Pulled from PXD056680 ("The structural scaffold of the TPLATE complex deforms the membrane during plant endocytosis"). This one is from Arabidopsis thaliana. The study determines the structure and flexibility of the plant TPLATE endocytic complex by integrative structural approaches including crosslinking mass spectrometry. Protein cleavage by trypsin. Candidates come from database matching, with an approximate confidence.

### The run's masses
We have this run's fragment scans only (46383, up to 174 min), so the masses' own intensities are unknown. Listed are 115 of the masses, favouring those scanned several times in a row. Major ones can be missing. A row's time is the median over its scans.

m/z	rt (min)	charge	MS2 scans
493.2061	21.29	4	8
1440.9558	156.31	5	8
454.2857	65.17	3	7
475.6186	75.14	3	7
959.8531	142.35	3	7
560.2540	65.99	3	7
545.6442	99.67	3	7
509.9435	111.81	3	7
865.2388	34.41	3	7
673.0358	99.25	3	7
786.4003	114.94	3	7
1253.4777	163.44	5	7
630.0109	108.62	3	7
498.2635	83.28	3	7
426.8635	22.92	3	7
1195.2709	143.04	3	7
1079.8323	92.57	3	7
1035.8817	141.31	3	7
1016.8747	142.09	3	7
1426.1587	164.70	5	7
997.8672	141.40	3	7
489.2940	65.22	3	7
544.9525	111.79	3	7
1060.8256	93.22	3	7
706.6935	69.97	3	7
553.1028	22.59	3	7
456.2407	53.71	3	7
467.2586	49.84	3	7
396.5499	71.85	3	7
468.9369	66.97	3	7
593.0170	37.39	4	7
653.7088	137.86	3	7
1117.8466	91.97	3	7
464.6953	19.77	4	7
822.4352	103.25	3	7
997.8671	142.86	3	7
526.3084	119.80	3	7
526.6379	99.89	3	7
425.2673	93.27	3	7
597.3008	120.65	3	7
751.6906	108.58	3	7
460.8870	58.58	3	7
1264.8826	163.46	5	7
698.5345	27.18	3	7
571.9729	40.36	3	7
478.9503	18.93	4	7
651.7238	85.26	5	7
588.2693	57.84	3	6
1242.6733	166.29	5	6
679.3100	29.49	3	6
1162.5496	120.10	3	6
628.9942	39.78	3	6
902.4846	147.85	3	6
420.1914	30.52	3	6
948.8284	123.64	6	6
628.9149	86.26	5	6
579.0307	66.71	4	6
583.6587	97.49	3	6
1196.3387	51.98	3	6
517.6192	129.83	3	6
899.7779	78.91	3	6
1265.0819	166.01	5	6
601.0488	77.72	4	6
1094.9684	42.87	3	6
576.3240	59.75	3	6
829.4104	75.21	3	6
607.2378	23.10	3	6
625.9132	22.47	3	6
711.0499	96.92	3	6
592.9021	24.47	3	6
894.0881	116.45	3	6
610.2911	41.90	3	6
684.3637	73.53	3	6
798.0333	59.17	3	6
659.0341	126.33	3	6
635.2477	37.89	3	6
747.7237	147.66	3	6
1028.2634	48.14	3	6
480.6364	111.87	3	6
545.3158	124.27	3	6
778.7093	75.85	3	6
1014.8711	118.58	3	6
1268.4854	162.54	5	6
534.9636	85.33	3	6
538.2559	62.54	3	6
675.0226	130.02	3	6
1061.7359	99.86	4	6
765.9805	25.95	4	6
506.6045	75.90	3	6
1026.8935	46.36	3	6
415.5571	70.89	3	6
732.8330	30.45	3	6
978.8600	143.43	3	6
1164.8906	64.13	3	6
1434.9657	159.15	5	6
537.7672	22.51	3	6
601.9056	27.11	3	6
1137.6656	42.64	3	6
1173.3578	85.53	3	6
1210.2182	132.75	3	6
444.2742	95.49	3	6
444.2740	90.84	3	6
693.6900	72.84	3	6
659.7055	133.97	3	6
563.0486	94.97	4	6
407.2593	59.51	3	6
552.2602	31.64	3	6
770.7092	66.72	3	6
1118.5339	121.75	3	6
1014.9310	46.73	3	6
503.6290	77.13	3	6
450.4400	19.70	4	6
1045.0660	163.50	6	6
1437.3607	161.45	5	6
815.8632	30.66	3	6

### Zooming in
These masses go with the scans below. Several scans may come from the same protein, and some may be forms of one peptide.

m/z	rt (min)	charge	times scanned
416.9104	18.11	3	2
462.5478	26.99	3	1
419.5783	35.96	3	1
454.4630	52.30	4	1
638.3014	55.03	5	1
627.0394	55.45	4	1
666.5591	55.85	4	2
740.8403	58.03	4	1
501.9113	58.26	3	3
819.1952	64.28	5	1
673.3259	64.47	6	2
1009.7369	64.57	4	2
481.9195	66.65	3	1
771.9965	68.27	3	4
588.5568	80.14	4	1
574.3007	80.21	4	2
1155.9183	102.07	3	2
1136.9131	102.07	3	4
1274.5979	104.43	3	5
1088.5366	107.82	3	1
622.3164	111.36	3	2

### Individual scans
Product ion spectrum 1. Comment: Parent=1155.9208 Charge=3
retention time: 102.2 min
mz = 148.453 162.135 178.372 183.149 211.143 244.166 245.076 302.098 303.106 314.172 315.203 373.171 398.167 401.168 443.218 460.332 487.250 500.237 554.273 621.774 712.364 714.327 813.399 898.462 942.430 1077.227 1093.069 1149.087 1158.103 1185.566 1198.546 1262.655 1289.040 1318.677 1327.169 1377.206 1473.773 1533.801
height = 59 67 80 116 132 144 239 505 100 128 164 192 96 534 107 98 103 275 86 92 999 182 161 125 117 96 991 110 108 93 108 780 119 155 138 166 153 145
Peak assignments: y2 = 244.166, y3 = 315.203, y5 = 487.250, y7 = 712.364, y9 = 898.462, y20++ = 1093.069, y23++ = 1262.655, y24++ = 1327.169, b2 = 245.076, b3 = 302.098, b4 = 401.168, b5 = 500.237, b7 = 714.327, b8 = 813.399, b9 = 942.430, y21-NH3++ = 1149.087, y24-NH3++ = 1318.677, a4 = 373.171, int(PI-CO) = 183.149, int(PI) = 211.143, int(VVD) = 314.172, int(PQGD) = 398.167
Proposed peptide: DEGVVVDVEPIEPPTQISH(+57.02)NEILSVPQGDAPK (confidence 25%) / DEGVVVDVEPIEPPTQISHNE(+57.02)ILSVPQGDAPK (confidence 5%)
Same sequence; the site is what is uncertain.
Source protein: Nuclear transport factor 2 (NTF2, Q9FME2), if the peptide is right

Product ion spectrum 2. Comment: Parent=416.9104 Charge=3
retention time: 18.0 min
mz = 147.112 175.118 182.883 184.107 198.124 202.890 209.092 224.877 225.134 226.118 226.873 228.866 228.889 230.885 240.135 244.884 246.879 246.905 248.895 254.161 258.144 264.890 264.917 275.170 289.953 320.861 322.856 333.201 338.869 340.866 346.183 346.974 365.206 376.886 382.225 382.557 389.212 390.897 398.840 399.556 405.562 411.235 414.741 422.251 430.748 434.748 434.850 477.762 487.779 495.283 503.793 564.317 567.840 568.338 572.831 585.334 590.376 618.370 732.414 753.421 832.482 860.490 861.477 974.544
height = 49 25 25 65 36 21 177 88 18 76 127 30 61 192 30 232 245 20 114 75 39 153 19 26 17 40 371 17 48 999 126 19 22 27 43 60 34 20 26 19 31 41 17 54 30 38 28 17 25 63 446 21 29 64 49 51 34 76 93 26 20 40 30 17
Peak assignments: y1 = 147.112, y2 = 275.170, y3 = 389.212, y5 = 585.334, y7 = 753.421, y9++ = 503.793, y10++ = 567.840, b9 = 974.544, b9++ = 487.779, y2-NH3 = 258.144, y9-NH3++ = 495.283, b2-H2O = 225.134, b2-NH3 = 226.118, b8-NH3++ = 422.251, parent-NH3+++ = 411.235
Proposed peptide: NKPRPAPVNQK (confidence 95%)
Source protein: Nuclear transport factor 2 (NTF2, Q9FME2)

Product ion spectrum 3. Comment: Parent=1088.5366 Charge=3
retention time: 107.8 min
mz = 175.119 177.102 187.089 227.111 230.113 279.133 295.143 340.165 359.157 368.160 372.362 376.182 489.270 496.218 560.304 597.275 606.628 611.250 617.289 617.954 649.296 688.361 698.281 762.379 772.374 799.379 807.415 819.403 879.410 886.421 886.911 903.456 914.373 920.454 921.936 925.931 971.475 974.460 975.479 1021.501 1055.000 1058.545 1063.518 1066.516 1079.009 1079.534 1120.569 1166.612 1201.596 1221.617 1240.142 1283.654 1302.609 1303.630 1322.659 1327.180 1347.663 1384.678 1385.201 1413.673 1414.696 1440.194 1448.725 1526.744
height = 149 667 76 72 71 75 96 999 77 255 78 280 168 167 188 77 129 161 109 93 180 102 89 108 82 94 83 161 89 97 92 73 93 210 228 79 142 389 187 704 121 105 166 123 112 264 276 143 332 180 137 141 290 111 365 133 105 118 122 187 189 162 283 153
Peak assignments: y3 = 376.182, y4 = 489.270, y5 = 560.304, y6 = 688.361, y7 = 819.403, y8 = 920.454, y9 = 1021.501, y10 = 1120.569, y11 = 1221.617, y12 = 1322.659, y22++ = 1166.612, y23++ = 1240.142, y24++ = 1283.654, y25++ = 1327.180, y26++ = 1384.678, y27++ = 1448.725, b2 = 368.160, b3 = 496.218, b4 = 611.250, b5 = 698.281, b10 = 1302.609, b15++ = 886.421, b16++ = 921.936, b17++ = 971.475, y3-NH3 = 359.157, y27-NH3++ = 1440.194, b7-H2O = 914.373, b19-H2O++ = 1063.518, a1 = 177.102, a2 = 340.165, int(TGA) = 230.113
Proposed peptide: (+57.02)-FYQDSSFLTRPDVTGAVTTVTTMQAINDK (confidence 70%)
Source protein: Nuclear transport factor 2 (NTF2, Q9FME2), if the peptide is right

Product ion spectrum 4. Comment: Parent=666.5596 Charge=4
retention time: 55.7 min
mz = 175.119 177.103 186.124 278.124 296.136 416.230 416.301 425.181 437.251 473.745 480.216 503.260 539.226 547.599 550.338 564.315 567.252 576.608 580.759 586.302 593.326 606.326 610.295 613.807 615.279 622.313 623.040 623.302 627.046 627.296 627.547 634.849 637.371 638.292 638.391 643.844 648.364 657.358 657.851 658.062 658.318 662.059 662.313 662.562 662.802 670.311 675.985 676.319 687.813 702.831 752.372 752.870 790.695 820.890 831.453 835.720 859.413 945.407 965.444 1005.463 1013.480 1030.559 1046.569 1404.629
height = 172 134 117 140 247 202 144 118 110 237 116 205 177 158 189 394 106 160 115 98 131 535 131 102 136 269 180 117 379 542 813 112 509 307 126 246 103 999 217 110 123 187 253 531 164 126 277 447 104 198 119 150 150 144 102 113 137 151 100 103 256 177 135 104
Peak assignments: y1 = 175.119, y3 = 437.251, y4 = 550.338, y5 = 637.371, y7 = 831.453, y7++ = 416.230, y8++ = 473.745, y12 = 1404.629, y12++ = 702.831, y13++ = 752.372, y14++ = 820.890, y14+++ = 547.599, y15+++ = 576.608, y18++ = 1013.480, y18+++ = 675.985, y22+++ = 835.720, y22++++ = 627.046, y23+++ = 859.413, b3 = 296.136, b4 = 425.181, b5 = 539.226, b6 = 638.292, b11++ = 580.759, b13++ = 687.813, b18++ = 945.407, b3-H2O = 278.124, b10-H2O = 1005.463, a6 = 610.295, parent-H2O++++ = 662.059, parent-NH3++++ = 662.313, y22++++ isotope = 627.296, y22++++ 2nd isotope = 627.547, parent-NH3++++ isotope = 662.562, y18+++ isotope = 676.319, y13++ isotope = 752.870
Proposed peptide: SAHENVPNSSHVDVEDDGHSIYVR (confidence 99%)
Source protein: Nuclear transport factor 2 (NTF2, Q9FME2)

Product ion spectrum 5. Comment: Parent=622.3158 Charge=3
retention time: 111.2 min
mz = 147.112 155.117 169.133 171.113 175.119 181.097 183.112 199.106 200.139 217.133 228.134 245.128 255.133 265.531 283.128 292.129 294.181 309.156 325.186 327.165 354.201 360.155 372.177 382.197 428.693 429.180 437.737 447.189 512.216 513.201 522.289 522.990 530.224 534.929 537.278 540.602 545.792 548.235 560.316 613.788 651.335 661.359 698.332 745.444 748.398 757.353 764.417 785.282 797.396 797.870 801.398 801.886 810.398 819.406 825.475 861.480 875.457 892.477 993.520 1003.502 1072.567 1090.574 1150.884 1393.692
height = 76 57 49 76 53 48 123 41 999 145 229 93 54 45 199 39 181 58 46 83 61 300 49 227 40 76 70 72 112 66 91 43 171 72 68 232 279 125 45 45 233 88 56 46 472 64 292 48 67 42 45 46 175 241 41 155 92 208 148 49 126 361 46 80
Peak assignments: y1 = 147.112, y2 = 294.181, y4 = 522.289, y5 = 651.335, y6 = 764.417, y7 = 892.477, y8 = 993.520, y9 = 1090.574, y9++ = 545.792, y12 = 1393.692, y14++ = 819.406, b2 = 228.134, b3 = 325.186, y7-NH3 = 875.457, y7-H2O++ = 437.737, y9-H2O = 1072.567, y9-NH3++ = 537.278, y14-H2O++ = 810.398, b7-H2O = 757.353, a2 = 200.139, int(TP-CO) = 171.113, int(TP-H2O) = 181.097, int(TP) = 199.106, int(PF-CO) = 217.133, int(PF) = 245.128, int(PTQ-H2O) = 309.156, int(PTQ) = 327.165, int(PFD) = 360.155, int(LEE) = 372.177, int(PFDS) = 447.189, int(PFDST) = 548.235, int(PTQLEE) = 698.332
Proposed peptide: NLPFDSTPTQLEEVFK (confidence 99%)
Source protein: Nuclear transport factor 2 (NTF2, Q9FME2)

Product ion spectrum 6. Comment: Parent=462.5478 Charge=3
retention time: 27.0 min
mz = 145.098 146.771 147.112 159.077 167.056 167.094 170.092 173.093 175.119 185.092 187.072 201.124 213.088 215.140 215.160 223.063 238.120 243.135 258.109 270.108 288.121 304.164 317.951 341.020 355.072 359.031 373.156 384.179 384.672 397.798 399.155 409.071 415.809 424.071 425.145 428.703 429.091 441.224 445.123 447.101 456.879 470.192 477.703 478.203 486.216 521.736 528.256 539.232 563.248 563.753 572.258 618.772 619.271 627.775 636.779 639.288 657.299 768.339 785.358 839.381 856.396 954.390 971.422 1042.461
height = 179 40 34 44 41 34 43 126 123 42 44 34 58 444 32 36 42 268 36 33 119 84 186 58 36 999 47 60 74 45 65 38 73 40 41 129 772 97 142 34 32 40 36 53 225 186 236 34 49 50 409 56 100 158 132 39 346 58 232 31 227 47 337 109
Peak assignments: y1 = 175.119, y2 = 304.164, y3 = 441.224, y4 = 528.256, y5 = 657.299, y6 = 785.358, y7 = 856.396, y7++ = 428.703, y8 = 971.422, y8++ = 486.216, y9 = 1042.461, y9++ = 521.736, y10++ = 572.258, y11++ = 636.779, b2 = 243.135, y5-H2O = 639.288, y6-NH3 = 768.339, y6-H2O++ = 384.179, y6-NH3++ = 384.672, y8-NH3 = 954.390, y8-NH3++ = 477.703, y10-H2O++ = 563.248, y11-H2O++ = 627.775, a2 = 215.140, parent-NH3+++ = 456.879, int(TA-CO) = 145.098, int(AD-CO) = 159.077, int(TA) = 173.093, int(AD) = 187.072, int(QE) = 258.109, int(TAD-H2O) = 270.108, int(TAD) = 288.121, y10-H2O++ isotope = 563.753
Proposed peptide: IETADAQESHER (confidence 99%)
Source protein: Nuclear transport factor 2 (NTF2, Q9FME2)

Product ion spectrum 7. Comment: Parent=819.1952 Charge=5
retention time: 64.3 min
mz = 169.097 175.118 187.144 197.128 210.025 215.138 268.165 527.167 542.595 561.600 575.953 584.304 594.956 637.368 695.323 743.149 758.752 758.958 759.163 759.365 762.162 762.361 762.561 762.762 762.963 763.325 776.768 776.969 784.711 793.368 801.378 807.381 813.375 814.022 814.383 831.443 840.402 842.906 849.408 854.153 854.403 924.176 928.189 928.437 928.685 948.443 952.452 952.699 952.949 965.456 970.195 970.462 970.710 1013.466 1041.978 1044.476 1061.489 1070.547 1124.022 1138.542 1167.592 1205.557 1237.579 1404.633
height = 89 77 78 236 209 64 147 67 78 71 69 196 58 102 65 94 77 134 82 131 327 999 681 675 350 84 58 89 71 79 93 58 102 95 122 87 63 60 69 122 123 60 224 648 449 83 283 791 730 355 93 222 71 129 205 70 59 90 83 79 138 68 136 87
Peak assignments: y1 = 175.118, y5 = 637.368, y7 = 831.443, y9 = 1061.489, y12 = 1404.633, y14++ = 849.408, y18++ = 1041.978, y35^5 = 762.162, b2 = 215.138, y9-NH3 = 1044.476, y14-H2O++ = 840.402, b2-H2O = 197.128, b3-H2O = 268.165, a2 = 187.144, y35^5 isotope = 762.361, y35^5 2nd isotope = 762.561, y35^5 3rd isotope = 762.762
Proposed peptide: LTAPPAEPAARPEASAHENVPNSSH(+57.02)VDVEDDGHSIYVR (confidence 15%) / LTAPPAEPAARPEASAH(+57.02)ENVPNSSHVDVEDDGHSIYVR (confidence 10%)
Same sequence; the site is what is uncertain.
Source protein: Nuclear transport factor 2 (NTF2, Q9FME2), if the peptide is right

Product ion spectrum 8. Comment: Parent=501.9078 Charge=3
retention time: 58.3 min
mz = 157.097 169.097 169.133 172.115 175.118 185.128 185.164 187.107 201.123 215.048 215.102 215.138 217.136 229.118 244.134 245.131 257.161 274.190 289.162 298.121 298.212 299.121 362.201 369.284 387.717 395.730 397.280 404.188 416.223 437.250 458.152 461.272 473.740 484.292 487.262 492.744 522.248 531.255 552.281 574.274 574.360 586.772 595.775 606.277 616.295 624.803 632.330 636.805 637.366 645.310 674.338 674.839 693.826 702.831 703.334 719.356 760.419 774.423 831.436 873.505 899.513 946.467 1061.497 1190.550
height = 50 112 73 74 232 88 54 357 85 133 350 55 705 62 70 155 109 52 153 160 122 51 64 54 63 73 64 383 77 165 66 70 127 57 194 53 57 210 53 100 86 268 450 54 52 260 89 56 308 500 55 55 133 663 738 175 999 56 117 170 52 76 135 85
Relative to scan 4, the neutral mass is about 1159.51 Da lighter. Shared peaks include scan 4's y1, y3, y5, y7, y7++, y8++ and y12++.
Peak assignments: y1 = 175.118, y2 = 274.190, y3 = 437.250, y5 = 637.366, y6 = 774.423, y6++ = 387.717, y7 = 831.436, y7++ = 416.223, y8 = 946.467, y8++ = 473.740, y9 = 1061.497, y9++ = 531.255, y10 = 1190.550, y10++ = 595.775, y11++ = 645.310, y12++ = 702.831, b2 = 215.102, y2-NH3 = 257.161, y9-H2O++ = 522.248, y10-H2O++ = 586.772, y11-NH3++ = 636.805, y12-H2O++ = 693.826, a2 = 187.107, int(SI) = 201.123, int(VE) = 229.118, y12++ isotope = 703.334
Proposed peptide: VDVEDDGHSIYVR (confidence 99%)
Source protein: Nuclear transport factor 2 (NTF2, Q9FME2)

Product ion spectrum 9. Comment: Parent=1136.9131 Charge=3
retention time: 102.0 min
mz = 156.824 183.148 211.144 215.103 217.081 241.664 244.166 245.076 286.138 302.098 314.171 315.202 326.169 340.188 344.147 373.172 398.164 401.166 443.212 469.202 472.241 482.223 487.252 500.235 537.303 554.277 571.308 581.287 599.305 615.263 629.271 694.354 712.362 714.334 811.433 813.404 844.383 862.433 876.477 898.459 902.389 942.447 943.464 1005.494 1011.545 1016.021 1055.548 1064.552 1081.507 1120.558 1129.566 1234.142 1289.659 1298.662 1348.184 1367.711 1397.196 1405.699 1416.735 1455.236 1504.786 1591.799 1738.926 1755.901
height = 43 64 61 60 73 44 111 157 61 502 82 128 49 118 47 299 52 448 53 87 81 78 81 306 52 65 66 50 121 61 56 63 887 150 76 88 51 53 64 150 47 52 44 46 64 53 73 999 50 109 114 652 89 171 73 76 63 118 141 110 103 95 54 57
Peak assignments: y2 = 244.166, y3 = 315.202, y5 = 487.252, y7 = 712.362, y8 = 811.433, y9 = 898.459, y10 = 1011.545, y13 = 1367.711, y14 = 1504.786, y15 = 1591.799, y19++ = 1016.021, y20++ = 1064.552, y23++ = 1234.142, y24++ = 1298.662, y25++ = 1348.184, y26++ = 1405.699, y27++ = 1455.236, b2 = 245.076, b3 = 302.098, b4 = 401.166, b5 = 500.235, b6 = 599.305, b7 = 714.334, b8 = 813.404, b9 = 942.447, y7-H2O = 694.354, y20-H2O++ = 1055.548, y21-NH3++ = 1120.558, y24-H2O++ = 1289.659, y26-NH3++ = 1397.196, b5-H2O = 482.223, b6-H2O = 581.287, a2 = 217.081, a4 = 373.172, a5 = 472.241, a6 = 571.308, int(PI-CO) = 183.148, int(PI) = 211.144, int(VD) = 215.103, int(EGV) = 286.138, int(VVD) = 314.171, int(VEP) = 326.169, int(EPI) = 340.188, int(DVE) = 344.147, int(PQGD) = 398.164, int(VDVE) = 443.212, int(PQGDA) = 469.202, int(PPTQI) = 537.303
Proposed peptide: DEGVVVDVEPIEPPTQISHNEILSVPQGDAPK (confidence 99%)
Source protein: Nuclear transport factor 2 (NTF2, Q9FME2)

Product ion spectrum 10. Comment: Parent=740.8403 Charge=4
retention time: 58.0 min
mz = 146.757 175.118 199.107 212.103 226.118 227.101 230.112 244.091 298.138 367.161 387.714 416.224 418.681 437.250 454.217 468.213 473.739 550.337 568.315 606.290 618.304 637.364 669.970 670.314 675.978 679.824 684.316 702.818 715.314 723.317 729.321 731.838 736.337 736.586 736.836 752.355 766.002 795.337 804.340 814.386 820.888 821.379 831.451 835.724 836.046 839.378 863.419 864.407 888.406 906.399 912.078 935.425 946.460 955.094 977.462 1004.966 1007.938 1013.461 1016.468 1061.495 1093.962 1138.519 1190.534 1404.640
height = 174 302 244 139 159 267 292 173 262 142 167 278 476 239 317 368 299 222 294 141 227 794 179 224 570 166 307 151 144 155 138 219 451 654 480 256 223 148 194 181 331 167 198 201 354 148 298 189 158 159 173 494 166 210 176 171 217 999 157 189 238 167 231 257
Against scan 4, the neutral mass is about 297.12 Da heavier. The peaks in common include scan 4's y8++, y12, y12++, y13++, y14++, y18++, y18+++ and y22+++. Moved by the same mass, divided by the ion's charge: scan 4's b6 to 935.425 (b9 here), b11++ to 729.321 (b14++ here), b18++ to 1093.962 (b21++ here).
Peak assignments: y1 = 175.118, y3 = 437.250, y4 = 550.337, y5 = 637.364, y6++ = 387.714, y7 = 831.451, y7++ = 416.224, y8 = 946.460, y8++ = 473.739, y9 = 1061.495, y10 = 1190.534, y12 = 1404.640, y12++ = 702.818, y13++ = 752.355, y14++ = 820.888, y15++ = 864.407, y18++ = 1013.461, y18+++ = 675.978, y22+++ = 835.724, y24+++ = 888.406, y25+++ = 912.078, y25++++ = 684.316, y26+++ = 955.094, b2 = 227.101, b3 = 298.138, b8++ = 418.681, b9 = 935.425, b9++ = 468.213, b14++ = 729.321, b19++ = 1007.938, b21++ = 1093.962, b23+++ = 804.340, y18-NH3++ = 1004.966, b4-H2O = 367.161, a2 = 199.107, parent-H2O++++ = 736.337, parent-NH3++++ = 736.586, int(PN) = 212.103, int(ASA) = 230.112, int(EN) = 244.091, parent-NH3++++ isotope = 736.836
Proposed peptide: PEASAHENVPNSSHVDVEDDGHSIYVR (confidence 99%)
Source protein: Nuclear transport factor 2 (NTF2, Q9FME2)

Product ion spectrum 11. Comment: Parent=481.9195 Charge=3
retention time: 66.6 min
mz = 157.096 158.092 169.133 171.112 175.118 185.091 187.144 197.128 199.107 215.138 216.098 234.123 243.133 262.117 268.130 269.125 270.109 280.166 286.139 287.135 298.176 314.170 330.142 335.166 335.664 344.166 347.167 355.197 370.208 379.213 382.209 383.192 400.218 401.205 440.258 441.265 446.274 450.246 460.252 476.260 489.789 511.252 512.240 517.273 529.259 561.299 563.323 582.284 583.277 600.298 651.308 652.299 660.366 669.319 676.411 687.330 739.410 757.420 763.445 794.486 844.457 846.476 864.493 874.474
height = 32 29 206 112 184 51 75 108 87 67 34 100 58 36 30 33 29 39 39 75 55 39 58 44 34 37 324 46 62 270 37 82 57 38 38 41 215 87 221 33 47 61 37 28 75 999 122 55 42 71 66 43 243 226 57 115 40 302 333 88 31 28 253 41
Peak assignments: y1 = 175.118, y3 = 347.167, y4 = 460.252, y5 = 561.299, y6 = 660.366, y7 = 757.420, y7++ = 379.213, y8 = 844.457, b2 = 216.098, b3 = 287.135, b4 = 400.218, b5 = 529.259, b6 = 600.298, b7 = 687.330, y1-NH3 = 158.092, y3-NH3 = 330.142, y7-H2O = 739.410, y7-H2O++ = 370.208, b3-H2O = 269.125, b3-NH3 = 270.109, b4-H2O = 382.209, b4-NH3 = 383.192, b5-H2O = 511.252, b5-NH3 = 512.240, b6-H2O = 582.284, b6-NH3 = 583.277, b7-H2O = 669.319, int(SP-CO) = 157.096, int(PV-CO) = 169.133, int(IG) = 171.112, int(SP) = 185.091, int(TI-CO) = 187.144, int(PV) = 197.128, int(TI) = 215.138, int(LE) = 243.133, int(PVT-H2O) = 280.166, int(IGD) = 286.139, int(PVT) = 298.176, int(ALE) = 314.170, int(ASPV) = 355.197, int(SALE) = 401.205
Proposed peptide: QSALEASPVTIGDR (confidence 99%)
Source protein: Nuclear transport factor 2 (NTF2, Q9FME2)

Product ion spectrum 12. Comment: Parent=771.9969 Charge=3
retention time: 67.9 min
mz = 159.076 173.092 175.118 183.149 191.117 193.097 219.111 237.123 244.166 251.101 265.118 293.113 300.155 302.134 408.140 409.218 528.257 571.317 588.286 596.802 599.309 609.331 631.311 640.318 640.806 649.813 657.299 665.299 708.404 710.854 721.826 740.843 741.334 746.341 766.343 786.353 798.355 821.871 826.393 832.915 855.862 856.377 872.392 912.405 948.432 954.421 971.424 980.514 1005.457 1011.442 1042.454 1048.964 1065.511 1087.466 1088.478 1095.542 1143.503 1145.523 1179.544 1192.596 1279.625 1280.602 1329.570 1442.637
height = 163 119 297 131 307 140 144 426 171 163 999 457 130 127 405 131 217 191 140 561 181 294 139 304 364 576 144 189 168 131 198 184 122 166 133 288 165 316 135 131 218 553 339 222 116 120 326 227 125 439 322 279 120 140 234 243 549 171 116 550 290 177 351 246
Against scan 6, this peptide measures about 928.35 Da heavier. Shared peaks include scan 6's y1, y4, y5, y7, y8 and y9.
Peak assignments: y1 = 175.118, y4 = 528.257, y5 = 657.299, y7 = 856.377, y8 = 971.424, y9 = 1042.454, y10 = 1143.503, y11 = 1329.570, y11++ = 665.299, y12 = 1442.637, y12++ = 721.826, y13++ = 786.353, y14++ = 821.871, y15++ = 872.392, y17++ = 1011.442, b2 = 293.113, b3 = 408.140, a2 = 265.118, int(TA) = 173.092, int(IE(+57.02)) = 300.155, int(TAE) = 302.134
Proposed peptide: YEDYTAEIE(+57.02)TADAQESHER (confidence 90%)
Source protein: Nuclear transport factor 2 (NTF2, Q9FME2)

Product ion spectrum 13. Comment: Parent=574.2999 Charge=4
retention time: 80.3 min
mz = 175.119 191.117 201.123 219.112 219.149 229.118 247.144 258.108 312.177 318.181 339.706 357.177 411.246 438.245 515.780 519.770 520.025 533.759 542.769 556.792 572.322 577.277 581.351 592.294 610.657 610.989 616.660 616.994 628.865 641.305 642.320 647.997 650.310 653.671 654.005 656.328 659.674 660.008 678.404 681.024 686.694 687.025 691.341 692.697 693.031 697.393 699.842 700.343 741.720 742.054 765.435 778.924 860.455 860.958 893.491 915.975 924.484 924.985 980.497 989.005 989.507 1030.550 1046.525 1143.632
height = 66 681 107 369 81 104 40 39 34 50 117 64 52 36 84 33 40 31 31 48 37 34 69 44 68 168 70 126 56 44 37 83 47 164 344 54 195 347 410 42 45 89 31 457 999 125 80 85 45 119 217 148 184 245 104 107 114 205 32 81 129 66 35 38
Peak assignments: y1 = 175.119, y2 = 312.177, y3 = 411.246, y5 = 581.351, y6 = 678.404, y6++ = 339.706, y7 = 765.435, y8 = 893.491, y9 = 1030.550, y9++ = 515.780, y10 = 1143.632, y10++ = 572.322, y11++ = 628.865, y12++ = 697.393, y13++ = 778.924, y14++ = 860.455, y15++ = 924.484, y15+++ = 616.660, y16++ = 989.005, y16+++ = 659.674, y17+++ = 692.697, y17++++ = 519.770, y18+++ = 741.720, b2 = 219.112, b3 = 318.181, y8-H2O++ = 438.245, y15-NH3++ = 915.975, y16-NH3++ = 980.497, a2 = 191.117, int(VE-CO) = 201.123, int(FV-CO) = 219.149, int(VE) = 229.118, int(FV) = 247.144, int(EQ) = 258.108, int(VEQ) = 357.177, int(YYHI) = 577.277, y17++++ isotope = 520.025, y15+++ isotope = 616.994, y16+++ isotope = 660.008, y17+++ isotope = 693.031, y14++ isotope = 860.958, y15++ isotope = 924.985, y16++ isotope = 989.507
Proposed peptide: AFVEQYYHILHQSPGLVHR (confidence 99%)
Source protein: Nuclear transport factor 2 (NTF2, Q9FME2)

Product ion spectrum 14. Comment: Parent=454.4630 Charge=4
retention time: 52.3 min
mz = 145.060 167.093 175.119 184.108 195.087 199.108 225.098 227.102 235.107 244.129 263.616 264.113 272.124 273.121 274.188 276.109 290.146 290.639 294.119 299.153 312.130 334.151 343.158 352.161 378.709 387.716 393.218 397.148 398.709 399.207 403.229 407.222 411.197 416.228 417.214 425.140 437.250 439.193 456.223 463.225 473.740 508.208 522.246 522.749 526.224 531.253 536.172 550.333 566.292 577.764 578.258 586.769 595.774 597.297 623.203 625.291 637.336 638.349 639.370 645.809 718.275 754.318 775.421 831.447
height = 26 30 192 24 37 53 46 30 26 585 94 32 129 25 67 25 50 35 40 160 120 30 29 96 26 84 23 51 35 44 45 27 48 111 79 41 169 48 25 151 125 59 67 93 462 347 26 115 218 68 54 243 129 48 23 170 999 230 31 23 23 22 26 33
Against scan 8, the neutral mass is about 311.12 Da heavier. Recurring here: that scan's y2, y3, y6++, y7, y7++, y8++, y9++ and y10++. Shifted by that mass: that scan's b2 to 526.224 (b5 here).
Peak assignments: y1 = 175.119, y2 = 274.188, y3 = 437.250, y4 = 550.333, y6++ = 387.716, y7 = 831.447, y7++ = 416.228, y8++ = 473.740, y9++ = 531.253, y10++ = 595.774, b3 = 312.130, b4 = 411.197, b5 = 526.224, b5++ = 263.616, b6 = 625.291, y6-H2O++ = 378.709, y7-H2O++ = 407.222, y9-H2O++ = 522.246, y10-H2O++ = 586.769, b3-H2O = 294.119, a6 = 597.297, int(GH-CO) = 167.093, int(GH) = 195.087, int(SH) = 225.098, int(HVD) = 352.161, int(DGHS) = 397.148, int(DDGH) = 425.140, int(SHVD) = 439.193
Proposed peptide: SSHVDVEDDGHSIYVR (confidence 99%)
Source protein: Nuclear transport factor 2 (NTF2, Q9FME2)

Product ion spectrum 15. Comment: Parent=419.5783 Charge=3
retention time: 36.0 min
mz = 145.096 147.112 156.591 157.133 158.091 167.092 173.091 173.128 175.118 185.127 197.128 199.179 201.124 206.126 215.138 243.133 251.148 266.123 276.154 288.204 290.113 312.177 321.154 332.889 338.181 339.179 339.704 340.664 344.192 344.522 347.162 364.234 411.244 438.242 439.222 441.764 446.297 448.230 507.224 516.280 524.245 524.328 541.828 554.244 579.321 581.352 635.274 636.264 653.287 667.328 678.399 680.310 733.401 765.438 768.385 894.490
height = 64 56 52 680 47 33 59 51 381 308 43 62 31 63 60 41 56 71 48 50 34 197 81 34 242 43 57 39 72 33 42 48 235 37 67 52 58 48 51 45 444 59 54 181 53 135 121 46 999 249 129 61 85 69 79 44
Compared with scan 13, this peptide measures about 1037.46 Da lighter. Shared peaks include scan 13's y1, y2, y3, y5, y6, y6++ and y7.
Peak assignments: y1 = 175.118, y2 = 312.177, y2++ = 156.591, y3 = 411.244, y3++ = 206.126, y4 = 524.328, y5 = 581.352, y6 = 678.399, y6++ = 339.704, y7 = 765.438, b3 = 364.234, b5 = 579.321, b7 = 733.401, y1-NH3 = 158.091, y8-H2O++ = 438.242, a2 = 199.179
Proposed peptide: ILHQSPGLVHR (confidence 99%)
Source protein: Nuclear transport factor 2 (NTF2, Q9FME2)

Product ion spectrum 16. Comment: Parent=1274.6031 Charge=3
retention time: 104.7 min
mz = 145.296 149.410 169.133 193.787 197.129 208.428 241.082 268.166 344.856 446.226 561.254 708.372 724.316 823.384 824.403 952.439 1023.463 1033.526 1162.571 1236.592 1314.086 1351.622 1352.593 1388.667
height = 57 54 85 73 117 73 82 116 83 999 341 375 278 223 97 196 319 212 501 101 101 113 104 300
Peak assignments: y4 = 446.226, y5 = 561.254, y6 = 724.316, y7 = 823.384, y8 = 952.439, y9 = 1023.463, y11 = 1236.592, y12 = 1351.622, b6 = 708.372, b9 = 1033.526, b10 = 1162.571, b12 = 1388.667, int(PV-CO) = 169.133, int(PV) = 197.129, int(PVA) = 268.166
Proposed peptide: VVVSH(+57.02)EPEVEPEPVASIEEEDLDNVAEVYDPSDK (confidence 20%) / (+57.02)-VVVSHEPEVEPEPVASIEEEDLDNVAEVYDPSDK (confidence 15%)
Same sequence; the site is what is uncertain.
Source protein: Nuclear transport factor 2 (NTF2, Q9FME2), if the peptide is right

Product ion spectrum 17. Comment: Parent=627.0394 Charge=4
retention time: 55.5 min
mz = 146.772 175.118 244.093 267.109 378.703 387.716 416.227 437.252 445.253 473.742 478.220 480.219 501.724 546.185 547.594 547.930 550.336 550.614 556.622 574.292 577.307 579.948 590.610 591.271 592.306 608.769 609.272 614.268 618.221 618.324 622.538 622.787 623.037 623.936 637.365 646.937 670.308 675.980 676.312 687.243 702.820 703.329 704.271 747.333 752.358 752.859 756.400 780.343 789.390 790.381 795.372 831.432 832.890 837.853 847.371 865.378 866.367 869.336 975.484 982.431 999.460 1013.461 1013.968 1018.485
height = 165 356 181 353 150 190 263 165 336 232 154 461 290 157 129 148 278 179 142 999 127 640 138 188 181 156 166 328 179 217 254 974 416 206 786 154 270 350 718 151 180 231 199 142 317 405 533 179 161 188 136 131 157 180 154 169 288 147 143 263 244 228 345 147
Compared with scan 4, the neutral mass is about 158.08 Da lighter. Shared peaks include scan 4's y5, y7++, y8++, y12++, y13++, y14+++, y18++ and y18+++. Shifted by that mass, divided by the ion's charge: scan 4's b6 to 480.219 (b4 here), b11++ to 501.724 (b9++ here), b13++ to 608.769 (b11++ here), b18++ to 866.367 (b16++ here).
Peak assignments: y1 = 175.118, y3 = 437.252, y4 = 550.336, y5 = 637.365, y6++ = 387.716, y7++ = 416.227, y8++ = 473.742, y12++ = 702.820, y13++ = 752.358, y14+++ = 547.594, y18++ = 1013.461, y18+++ = 675.980, b2 = 267.109, b4 = 480.219, b8 = 865.378, b9++ = 501.724, b11++ = 608.769, b14++ = 780.343, b15++ = 837.853, b16++ = 866.367, b8-H2O = 847.371, parent-H2O++++ = 622.538, parent-NH3++++ = 622.787, int(EN) = 244.093, y14+++ isotope = 547.930, b11++ isotope = 609.272, parent-NH3++++ isotope = 623.037, y18+++ isotope = 676.312, y12++ isotope = 703.329, y13++ isotope = 752.859, y18++ isotope = 1013.968
Proposed peptide: HENVPNSSHVDVEDDGHSIYVR (confidence 99%)
Source protein: Nuclear transport factor 2 (NTF2, Q9FME2)

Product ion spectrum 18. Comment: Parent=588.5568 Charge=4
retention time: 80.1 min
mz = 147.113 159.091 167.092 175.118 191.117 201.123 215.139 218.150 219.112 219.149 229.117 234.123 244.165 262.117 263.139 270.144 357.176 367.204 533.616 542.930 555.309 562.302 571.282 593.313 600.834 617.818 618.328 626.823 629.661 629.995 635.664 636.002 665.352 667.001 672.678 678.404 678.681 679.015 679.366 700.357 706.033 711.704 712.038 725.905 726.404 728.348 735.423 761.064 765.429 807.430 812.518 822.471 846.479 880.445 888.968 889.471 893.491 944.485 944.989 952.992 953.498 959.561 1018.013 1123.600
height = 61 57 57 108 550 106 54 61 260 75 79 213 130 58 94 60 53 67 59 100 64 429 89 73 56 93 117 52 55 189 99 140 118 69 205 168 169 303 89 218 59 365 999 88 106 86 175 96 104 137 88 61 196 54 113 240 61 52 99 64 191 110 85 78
Relative to scan 13, this peptide measures about 57.03 Da heavier. Shared peaks include scan 13's b2, y1, y6, y7 and y8. Shifted by that mass, divided by the ion's charge: that scan's y10++ to 600.834, y12++ to 725.905, y13++ to 807.430, y14++ to 888.968, y15++ to 952.992.
Peak assignments: y1 = 175.118, y6 = 678.404, y7 = 765.429, y8 = 893.491, y10++ = 600.834, y12++ = 725.905, y13++ = 807.430, y14++ = 888.968, y15++ = 952.992, y15+++ = 635.664, y16+++ = 678.681, y17+++ = 711.704, b2 = 219.112, y14-NH3++ = 880.445, y15-NH3++ = 944.485, a2 = 191.117, int(VEQ) = 357.176, y15+++ isotope = 636.002, y16+++ isotope = 679.015, y12++ isotope = 726.404, y15-NH3++ isotope = 944.989
Proposed peptide: AFVEQYYHILH(+57.02)QSPGLVHR (confidence 65%) / AFVEQYYH(+57.02)ILHQSPGLVHR (confidence 10%)
Same sequence; the site is what is uncertain.
Source protein: Nuclear transport factor 2 (NTF2, Q9FME2), if the peptide is right

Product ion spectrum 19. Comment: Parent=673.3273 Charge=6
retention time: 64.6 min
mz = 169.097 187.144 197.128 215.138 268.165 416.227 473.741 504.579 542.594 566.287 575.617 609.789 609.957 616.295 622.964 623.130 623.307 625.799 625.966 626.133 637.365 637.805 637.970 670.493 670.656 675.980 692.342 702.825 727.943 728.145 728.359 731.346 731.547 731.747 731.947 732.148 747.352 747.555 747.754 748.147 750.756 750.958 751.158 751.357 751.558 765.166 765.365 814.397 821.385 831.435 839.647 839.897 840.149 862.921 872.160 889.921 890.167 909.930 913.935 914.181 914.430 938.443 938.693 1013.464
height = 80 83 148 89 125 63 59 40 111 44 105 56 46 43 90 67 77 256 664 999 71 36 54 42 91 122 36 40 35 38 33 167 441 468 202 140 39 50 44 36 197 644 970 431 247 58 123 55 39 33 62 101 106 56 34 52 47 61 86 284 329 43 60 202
Against scan 10, the neutral mass is about 1074.59 Da heavier. The peaks in common include that scan's y5, y7++, y8++, y12++, y18++ and y18+++.
Peak assignments: y5 = 637.365, y7++ = 416.227, y8++ = 473.741, y12++ = 702.825, y18++ = 1013.464, y18+++ = 675.980, y35^6 = 625.799, b2 = 215.138, b2-H2O = 197.128, b3-H2O = 268.165, a2 = 187.144, parent-NH3^6 = 670.493, y35^6 isotope = 625.966, y35^6 2nd isotope = 626.133, parent-NH3^6 isotope = 670.656
Proposed peptide: LTAPPAEPAARPEASAHENVPNSSHVDVEDDGHSIYVR (confidence 60%)
Source protein: Nuclear transport factor 2 (NTF2, Q9FME2), if the peptide is right

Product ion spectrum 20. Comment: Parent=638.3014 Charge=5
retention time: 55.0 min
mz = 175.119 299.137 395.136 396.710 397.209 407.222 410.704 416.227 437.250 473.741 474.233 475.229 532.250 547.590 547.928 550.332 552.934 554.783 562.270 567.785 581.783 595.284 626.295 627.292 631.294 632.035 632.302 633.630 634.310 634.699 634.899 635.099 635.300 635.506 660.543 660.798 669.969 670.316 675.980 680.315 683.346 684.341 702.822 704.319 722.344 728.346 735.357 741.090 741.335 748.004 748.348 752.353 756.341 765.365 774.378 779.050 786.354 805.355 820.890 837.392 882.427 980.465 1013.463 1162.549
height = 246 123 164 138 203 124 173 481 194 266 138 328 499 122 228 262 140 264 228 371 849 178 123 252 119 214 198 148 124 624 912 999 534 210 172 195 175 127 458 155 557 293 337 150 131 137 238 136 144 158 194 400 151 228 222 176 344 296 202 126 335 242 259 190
Against scan 10, the neutral mass is about 227.14 Da heavier. Recurring here: that scan's y4, y7++, y8++, y12++, y13++, y14++, y18++ and y18+++. Moved by the same mass, divided by the ion's charge: scan 10's b8++ to 532.250 (b10++ here), b9 to 1162.549 (b11 here), b9++ to 581.783 (b11++ here).
Peak assignments: y1 = 175.119, y3 = 437.250, y4 = 550.332, y7++ = 416.227, y8++ = 473.741, y12++ = 702.822, y13++ = 752.353, y14++ = 820.890, y14+++ = 547.590, y18++ = 1013.463, y18+++ = 675.980, b7 = 683.346, b8++ = 410.704, b9++ = 475.229, b10++ = 532.250, b11 = 1162.549, b11++ = 581.783, b15++ = 774.378, b16+++ = 562.270, b17+++ = 595.284, b18+++ = 633.630, b21+++ = 748.004, b22+++ = 786.354, b23+++ = 805.355, y7-H2O++ = 407.222, b14-NH3++ = 722.344, b15-H2O++ = 765.365, parent-H2O^5 = 634.699, parent-NH3^5 = 634.899, y14+++ isotope = 547.928, parent-NH3^5 isotope = 635.099, parent-NH3^5 2nd isotope = 635.300, parent-NH3^5 3rd isotope = 635.506
Proposed peptide: ARPEASAHENVPNSSHVDVEDDGHSIYVR (confidence 99%)
Source protein: Nuclear transport factor 2 (NTF2, Q9FME2)

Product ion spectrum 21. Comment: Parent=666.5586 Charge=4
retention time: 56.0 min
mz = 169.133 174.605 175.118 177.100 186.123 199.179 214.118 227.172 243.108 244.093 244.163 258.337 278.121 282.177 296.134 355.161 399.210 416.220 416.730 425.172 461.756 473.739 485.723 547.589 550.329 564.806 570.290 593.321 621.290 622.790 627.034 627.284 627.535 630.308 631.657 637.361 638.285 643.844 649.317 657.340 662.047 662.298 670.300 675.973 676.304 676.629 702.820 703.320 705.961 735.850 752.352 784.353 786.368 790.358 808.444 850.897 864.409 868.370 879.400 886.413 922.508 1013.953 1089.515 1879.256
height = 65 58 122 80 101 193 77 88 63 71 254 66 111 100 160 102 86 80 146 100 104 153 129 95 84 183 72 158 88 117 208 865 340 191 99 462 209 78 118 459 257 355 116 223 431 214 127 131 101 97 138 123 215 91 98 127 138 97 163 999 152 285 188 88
Same precursor as scan 4 and at about the same time. The peaks in common include that scan's y4, y5, y7++, y8++, y12++, y14+++, y18+++ and y22++++.
Peak assignments: y1 = 175.118, y4 = 550.329, y5 = 637.361, y7++ = 416.220, y8++ = 473.739, y12++ = 702.820, y13++ = 752.352, y14+++ = 547.589, y15++ = 864.409, y18+++ = 675.973, y22++++ = 627.034, b3 = 296.134, b4 = 425.172, b6 = 638.285, b3-H2O = 278.121, b12-H2O++ = 621.290, parent-H2O++++ = 662.047, parent-NH3++++ = 662.298, y18+++ isotope = 676.304, y12++ isotope = 703.320
Proposed peptide: SAHENVPNSSHVDVEDDGHSIYVR (confidence 99%)
Source protein: Nuclear transport factor 2 (NTF2, Q9FME2)

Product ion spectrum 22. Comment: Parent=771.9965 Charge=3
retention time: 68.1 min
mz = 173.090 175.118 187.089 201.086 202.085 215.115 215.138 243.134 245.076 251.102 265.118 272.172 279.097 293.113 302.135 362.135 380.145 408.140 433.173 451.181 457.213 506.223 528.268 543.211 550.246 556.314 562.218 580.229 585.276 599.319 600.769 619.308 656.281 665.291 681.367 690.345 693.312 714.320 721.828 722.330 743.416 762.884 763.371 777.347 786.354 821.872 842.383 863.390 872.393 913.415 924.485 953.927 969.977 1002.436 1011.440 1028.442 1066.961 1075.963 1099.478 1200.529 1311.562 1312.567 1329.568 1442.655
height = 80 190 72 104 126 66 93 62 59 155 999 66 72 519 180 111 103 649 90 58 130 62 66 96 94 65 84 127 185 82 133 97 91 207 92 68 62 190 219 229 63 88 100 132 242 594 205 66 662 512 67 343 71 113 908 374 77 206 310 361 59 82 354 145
The same precursor as scan 12 and at about the same time. A modification may sit on another residue here, which would move the fragments between the two sites. Recurring here: that scan's y11, y11++, y12, y12++, y13++, y14++, y15++ and y17++.
Peak assignments: y1 = 175.118, y4 = 585.276, y5 = 714.320, y6 = 842.383, y7 = 913.415, y7++ = 457.213, y8 = 1028.442, y9 = 1099.478, y9++ = 550.246, y10 = 1200.529, y10++ = 600.769, y11 = 1329.568, y11++ = 665.291, y12 = 1442.655, y12++ = 721.828, y13++ = 786.354, y14++ = 821.872, y15++ = 872.393, y16++ = 953.927, y17++ = 1011.440, y18++ = 1075.963, b2 = 293.113, b3 = 408.140, y11-H2O = 1311.562, y11-H2O++ = 656.281, y13-H2O++ = 777.347, y15-H2O++ = 863.390, y17-H2O++ = 1002.436, y18-H2O++ = 1066.961, a2 = 265.118, a3 = 380.145, int(AE) = 201.086, int(EI-CO) = 215.138, int(EI) = 243.134, int(ED) = 245.076, int(DY-CO) = 251.102, int(DY) = 279.097, int(TAE) = 302.135, int(DYTA) = 451.181, y12++ isotope = 722.330, y11-H2O isotope = 1312.567
Proposed peptide: YEDYTAEIETADAQESH(+57.02)ER (confidence 60%) / YEDYTAEIETADAQESHE(+57.02)R (confidence 15%)
Same sequence; the site is what is uncertain.
Source protein: Nuclear transport factor 2 (NTF2, Q9FME2), if the peptide is right

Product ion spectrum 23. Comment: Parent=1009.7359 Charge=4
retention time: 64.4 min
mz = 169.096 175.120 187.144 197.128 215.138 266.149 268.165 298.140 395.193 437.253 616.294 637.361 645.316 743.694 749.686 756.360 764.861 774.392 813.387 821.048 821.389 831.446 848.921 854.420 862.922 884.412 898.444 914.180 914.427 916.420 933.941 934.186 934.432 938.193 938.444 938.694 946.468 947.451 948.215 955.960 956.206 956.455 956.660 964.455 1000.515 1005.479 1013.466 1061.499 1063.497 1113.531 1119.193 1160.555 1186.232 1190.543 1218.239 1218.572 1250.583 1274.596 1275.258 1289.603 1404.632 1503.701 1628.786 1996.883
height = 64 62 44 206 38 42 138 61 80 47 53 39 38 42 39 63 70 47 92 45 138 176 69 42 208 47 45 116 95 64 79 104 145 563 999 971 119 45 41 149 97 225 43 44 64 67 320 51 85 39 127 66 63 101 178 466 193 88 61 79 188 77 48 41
Peak assignments: y1 = 175.120, y3 = 437.253, y5 = 637.361, y7 = 831.446, y8 = 946.468, y9 = 1061.499, y10 = 1190.543, y11 = 1289.603, y11++ = 645.316, y12 = 1404.632, y13 = 1503.701, y18++ = 1013.466, y31+++ = 1119.193, y34+++ = 1218.239, y35+++ = 1250.583, y35++++ = 938.193, b2 = 215.138, b19++ = 955.960, b2-H2O = 197.128, b3-H2O = 268.165, b19-NH3++ = 947.451, a2 = 187.144, int(APP) = 266.149, int(PAE) = 298.140, int(PPAE) = 395.193, y35++++ isotope = 938.444, y35++++ 2nd isotope = 938.694, b19++ isotope = 956.455, y34+++ isotope = 1218.572
Proposed peptide: LTAPPAEPAARPEASAHENVPNSSHVDVEDDGHSIYVR at M+1 (confidence 70%) / LTAPPAEPAARPEASAHEN(+0.98)VPNSSHVDVEDDGHSIYVR (confidence 20%)
The 1 Da shift has two readings: isotope or deamidation.
Source protein: Nuclear transport factor 2 (NTF2, Q9FME2)

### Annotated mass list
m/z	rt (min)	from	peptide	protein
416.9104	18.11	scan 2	NKPRPAPVNQK	NTF2
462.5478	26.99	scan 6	IETADAQESHER	NTF2
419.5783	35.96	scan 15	ILHQSPGLVHR	NTF2
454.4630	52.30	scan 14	SSHVDVEDDGHSIYVR	NTF2
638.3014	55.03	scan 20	ARPEASAHENVPNSSHVDVEDDGHSIYVR	NTF2
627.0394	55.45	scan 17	HENVPNSSHVDVEDDGHSIYVR	NTF2
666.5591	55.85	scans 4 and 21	SAHENVPNSSHVDVEDDGHSIYVR	NTF2
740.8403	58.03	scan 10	PEASAHENVPNSSHVDVEDDGHSIYVR	NTF2
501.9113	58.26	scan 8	VDVEDDGHSIYVR	NTF2
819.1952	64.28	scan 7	LTAPPAEPAARPEASAHENVPNSSH(+57.02)VDVEDDGHSIYVR (only a guess)	NTF2, if the peptide is right
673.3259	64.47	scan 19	LTAPPAEPAARPEASAHENVPNSSHVDVEDDGHSIYVR (uncertain)	NTF2, if the peptide is right
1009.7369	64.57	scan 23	LTAPPAEPAARPEASAHENVPNSSHVDVEDDGHSIYVR at M+1 (uncertain)	NTF2
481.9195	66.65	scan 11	QSALEASPVTIGDR	NTF2
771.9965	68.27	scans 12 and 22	YEDYTAEIE(+57.02)TADAQESHER	NTF2
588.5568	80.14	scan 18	AFVEQYYHILH(+57.02)QSPGLVHR (uncertain)	NTF2, if the peptide is right
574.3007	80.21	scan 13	AFVEQYYHILHQSPGLVHR	NTF2
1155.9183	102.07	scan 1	DEGVVVDVEPIEPPTQISH(+57.02)NEILSVPQGDAPK (only a guess)	NTF2, if the peptide is right
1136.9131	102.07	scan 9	DEGVVVDVEPIEPPTQISHNEILSVPQGDAPK	NTF2
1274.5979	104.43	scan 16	VVVSH(+57.02)EPEVEPEPVASIEEEDLDNVAEVYDPSDK (only a guess)	NTF2, if the peptide is right
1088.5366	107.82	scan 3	(+57.02)-FYQDSSFLTRPDVTGAVTTVTTMQAINDK (uncertain)	NTF2, if the peptide is right
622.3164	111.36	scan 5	NLPFDSTPTQLEEVFK	NTF2

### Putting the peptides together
- Scans 2, 4, 5, 6, 8, 9, 10, 11, 12, 13, 14, 15, 17, 20, 21 and 23: 15 peptides of Nuclear transport factor 2 (NTF2, Q9FME2). These scans cover residues 18-36, 71-89, 196-227, 250-314 and 348-361 of its 460 residues. Scans 1, 3, 7, 16, 18, 19 and 22 may belong here too.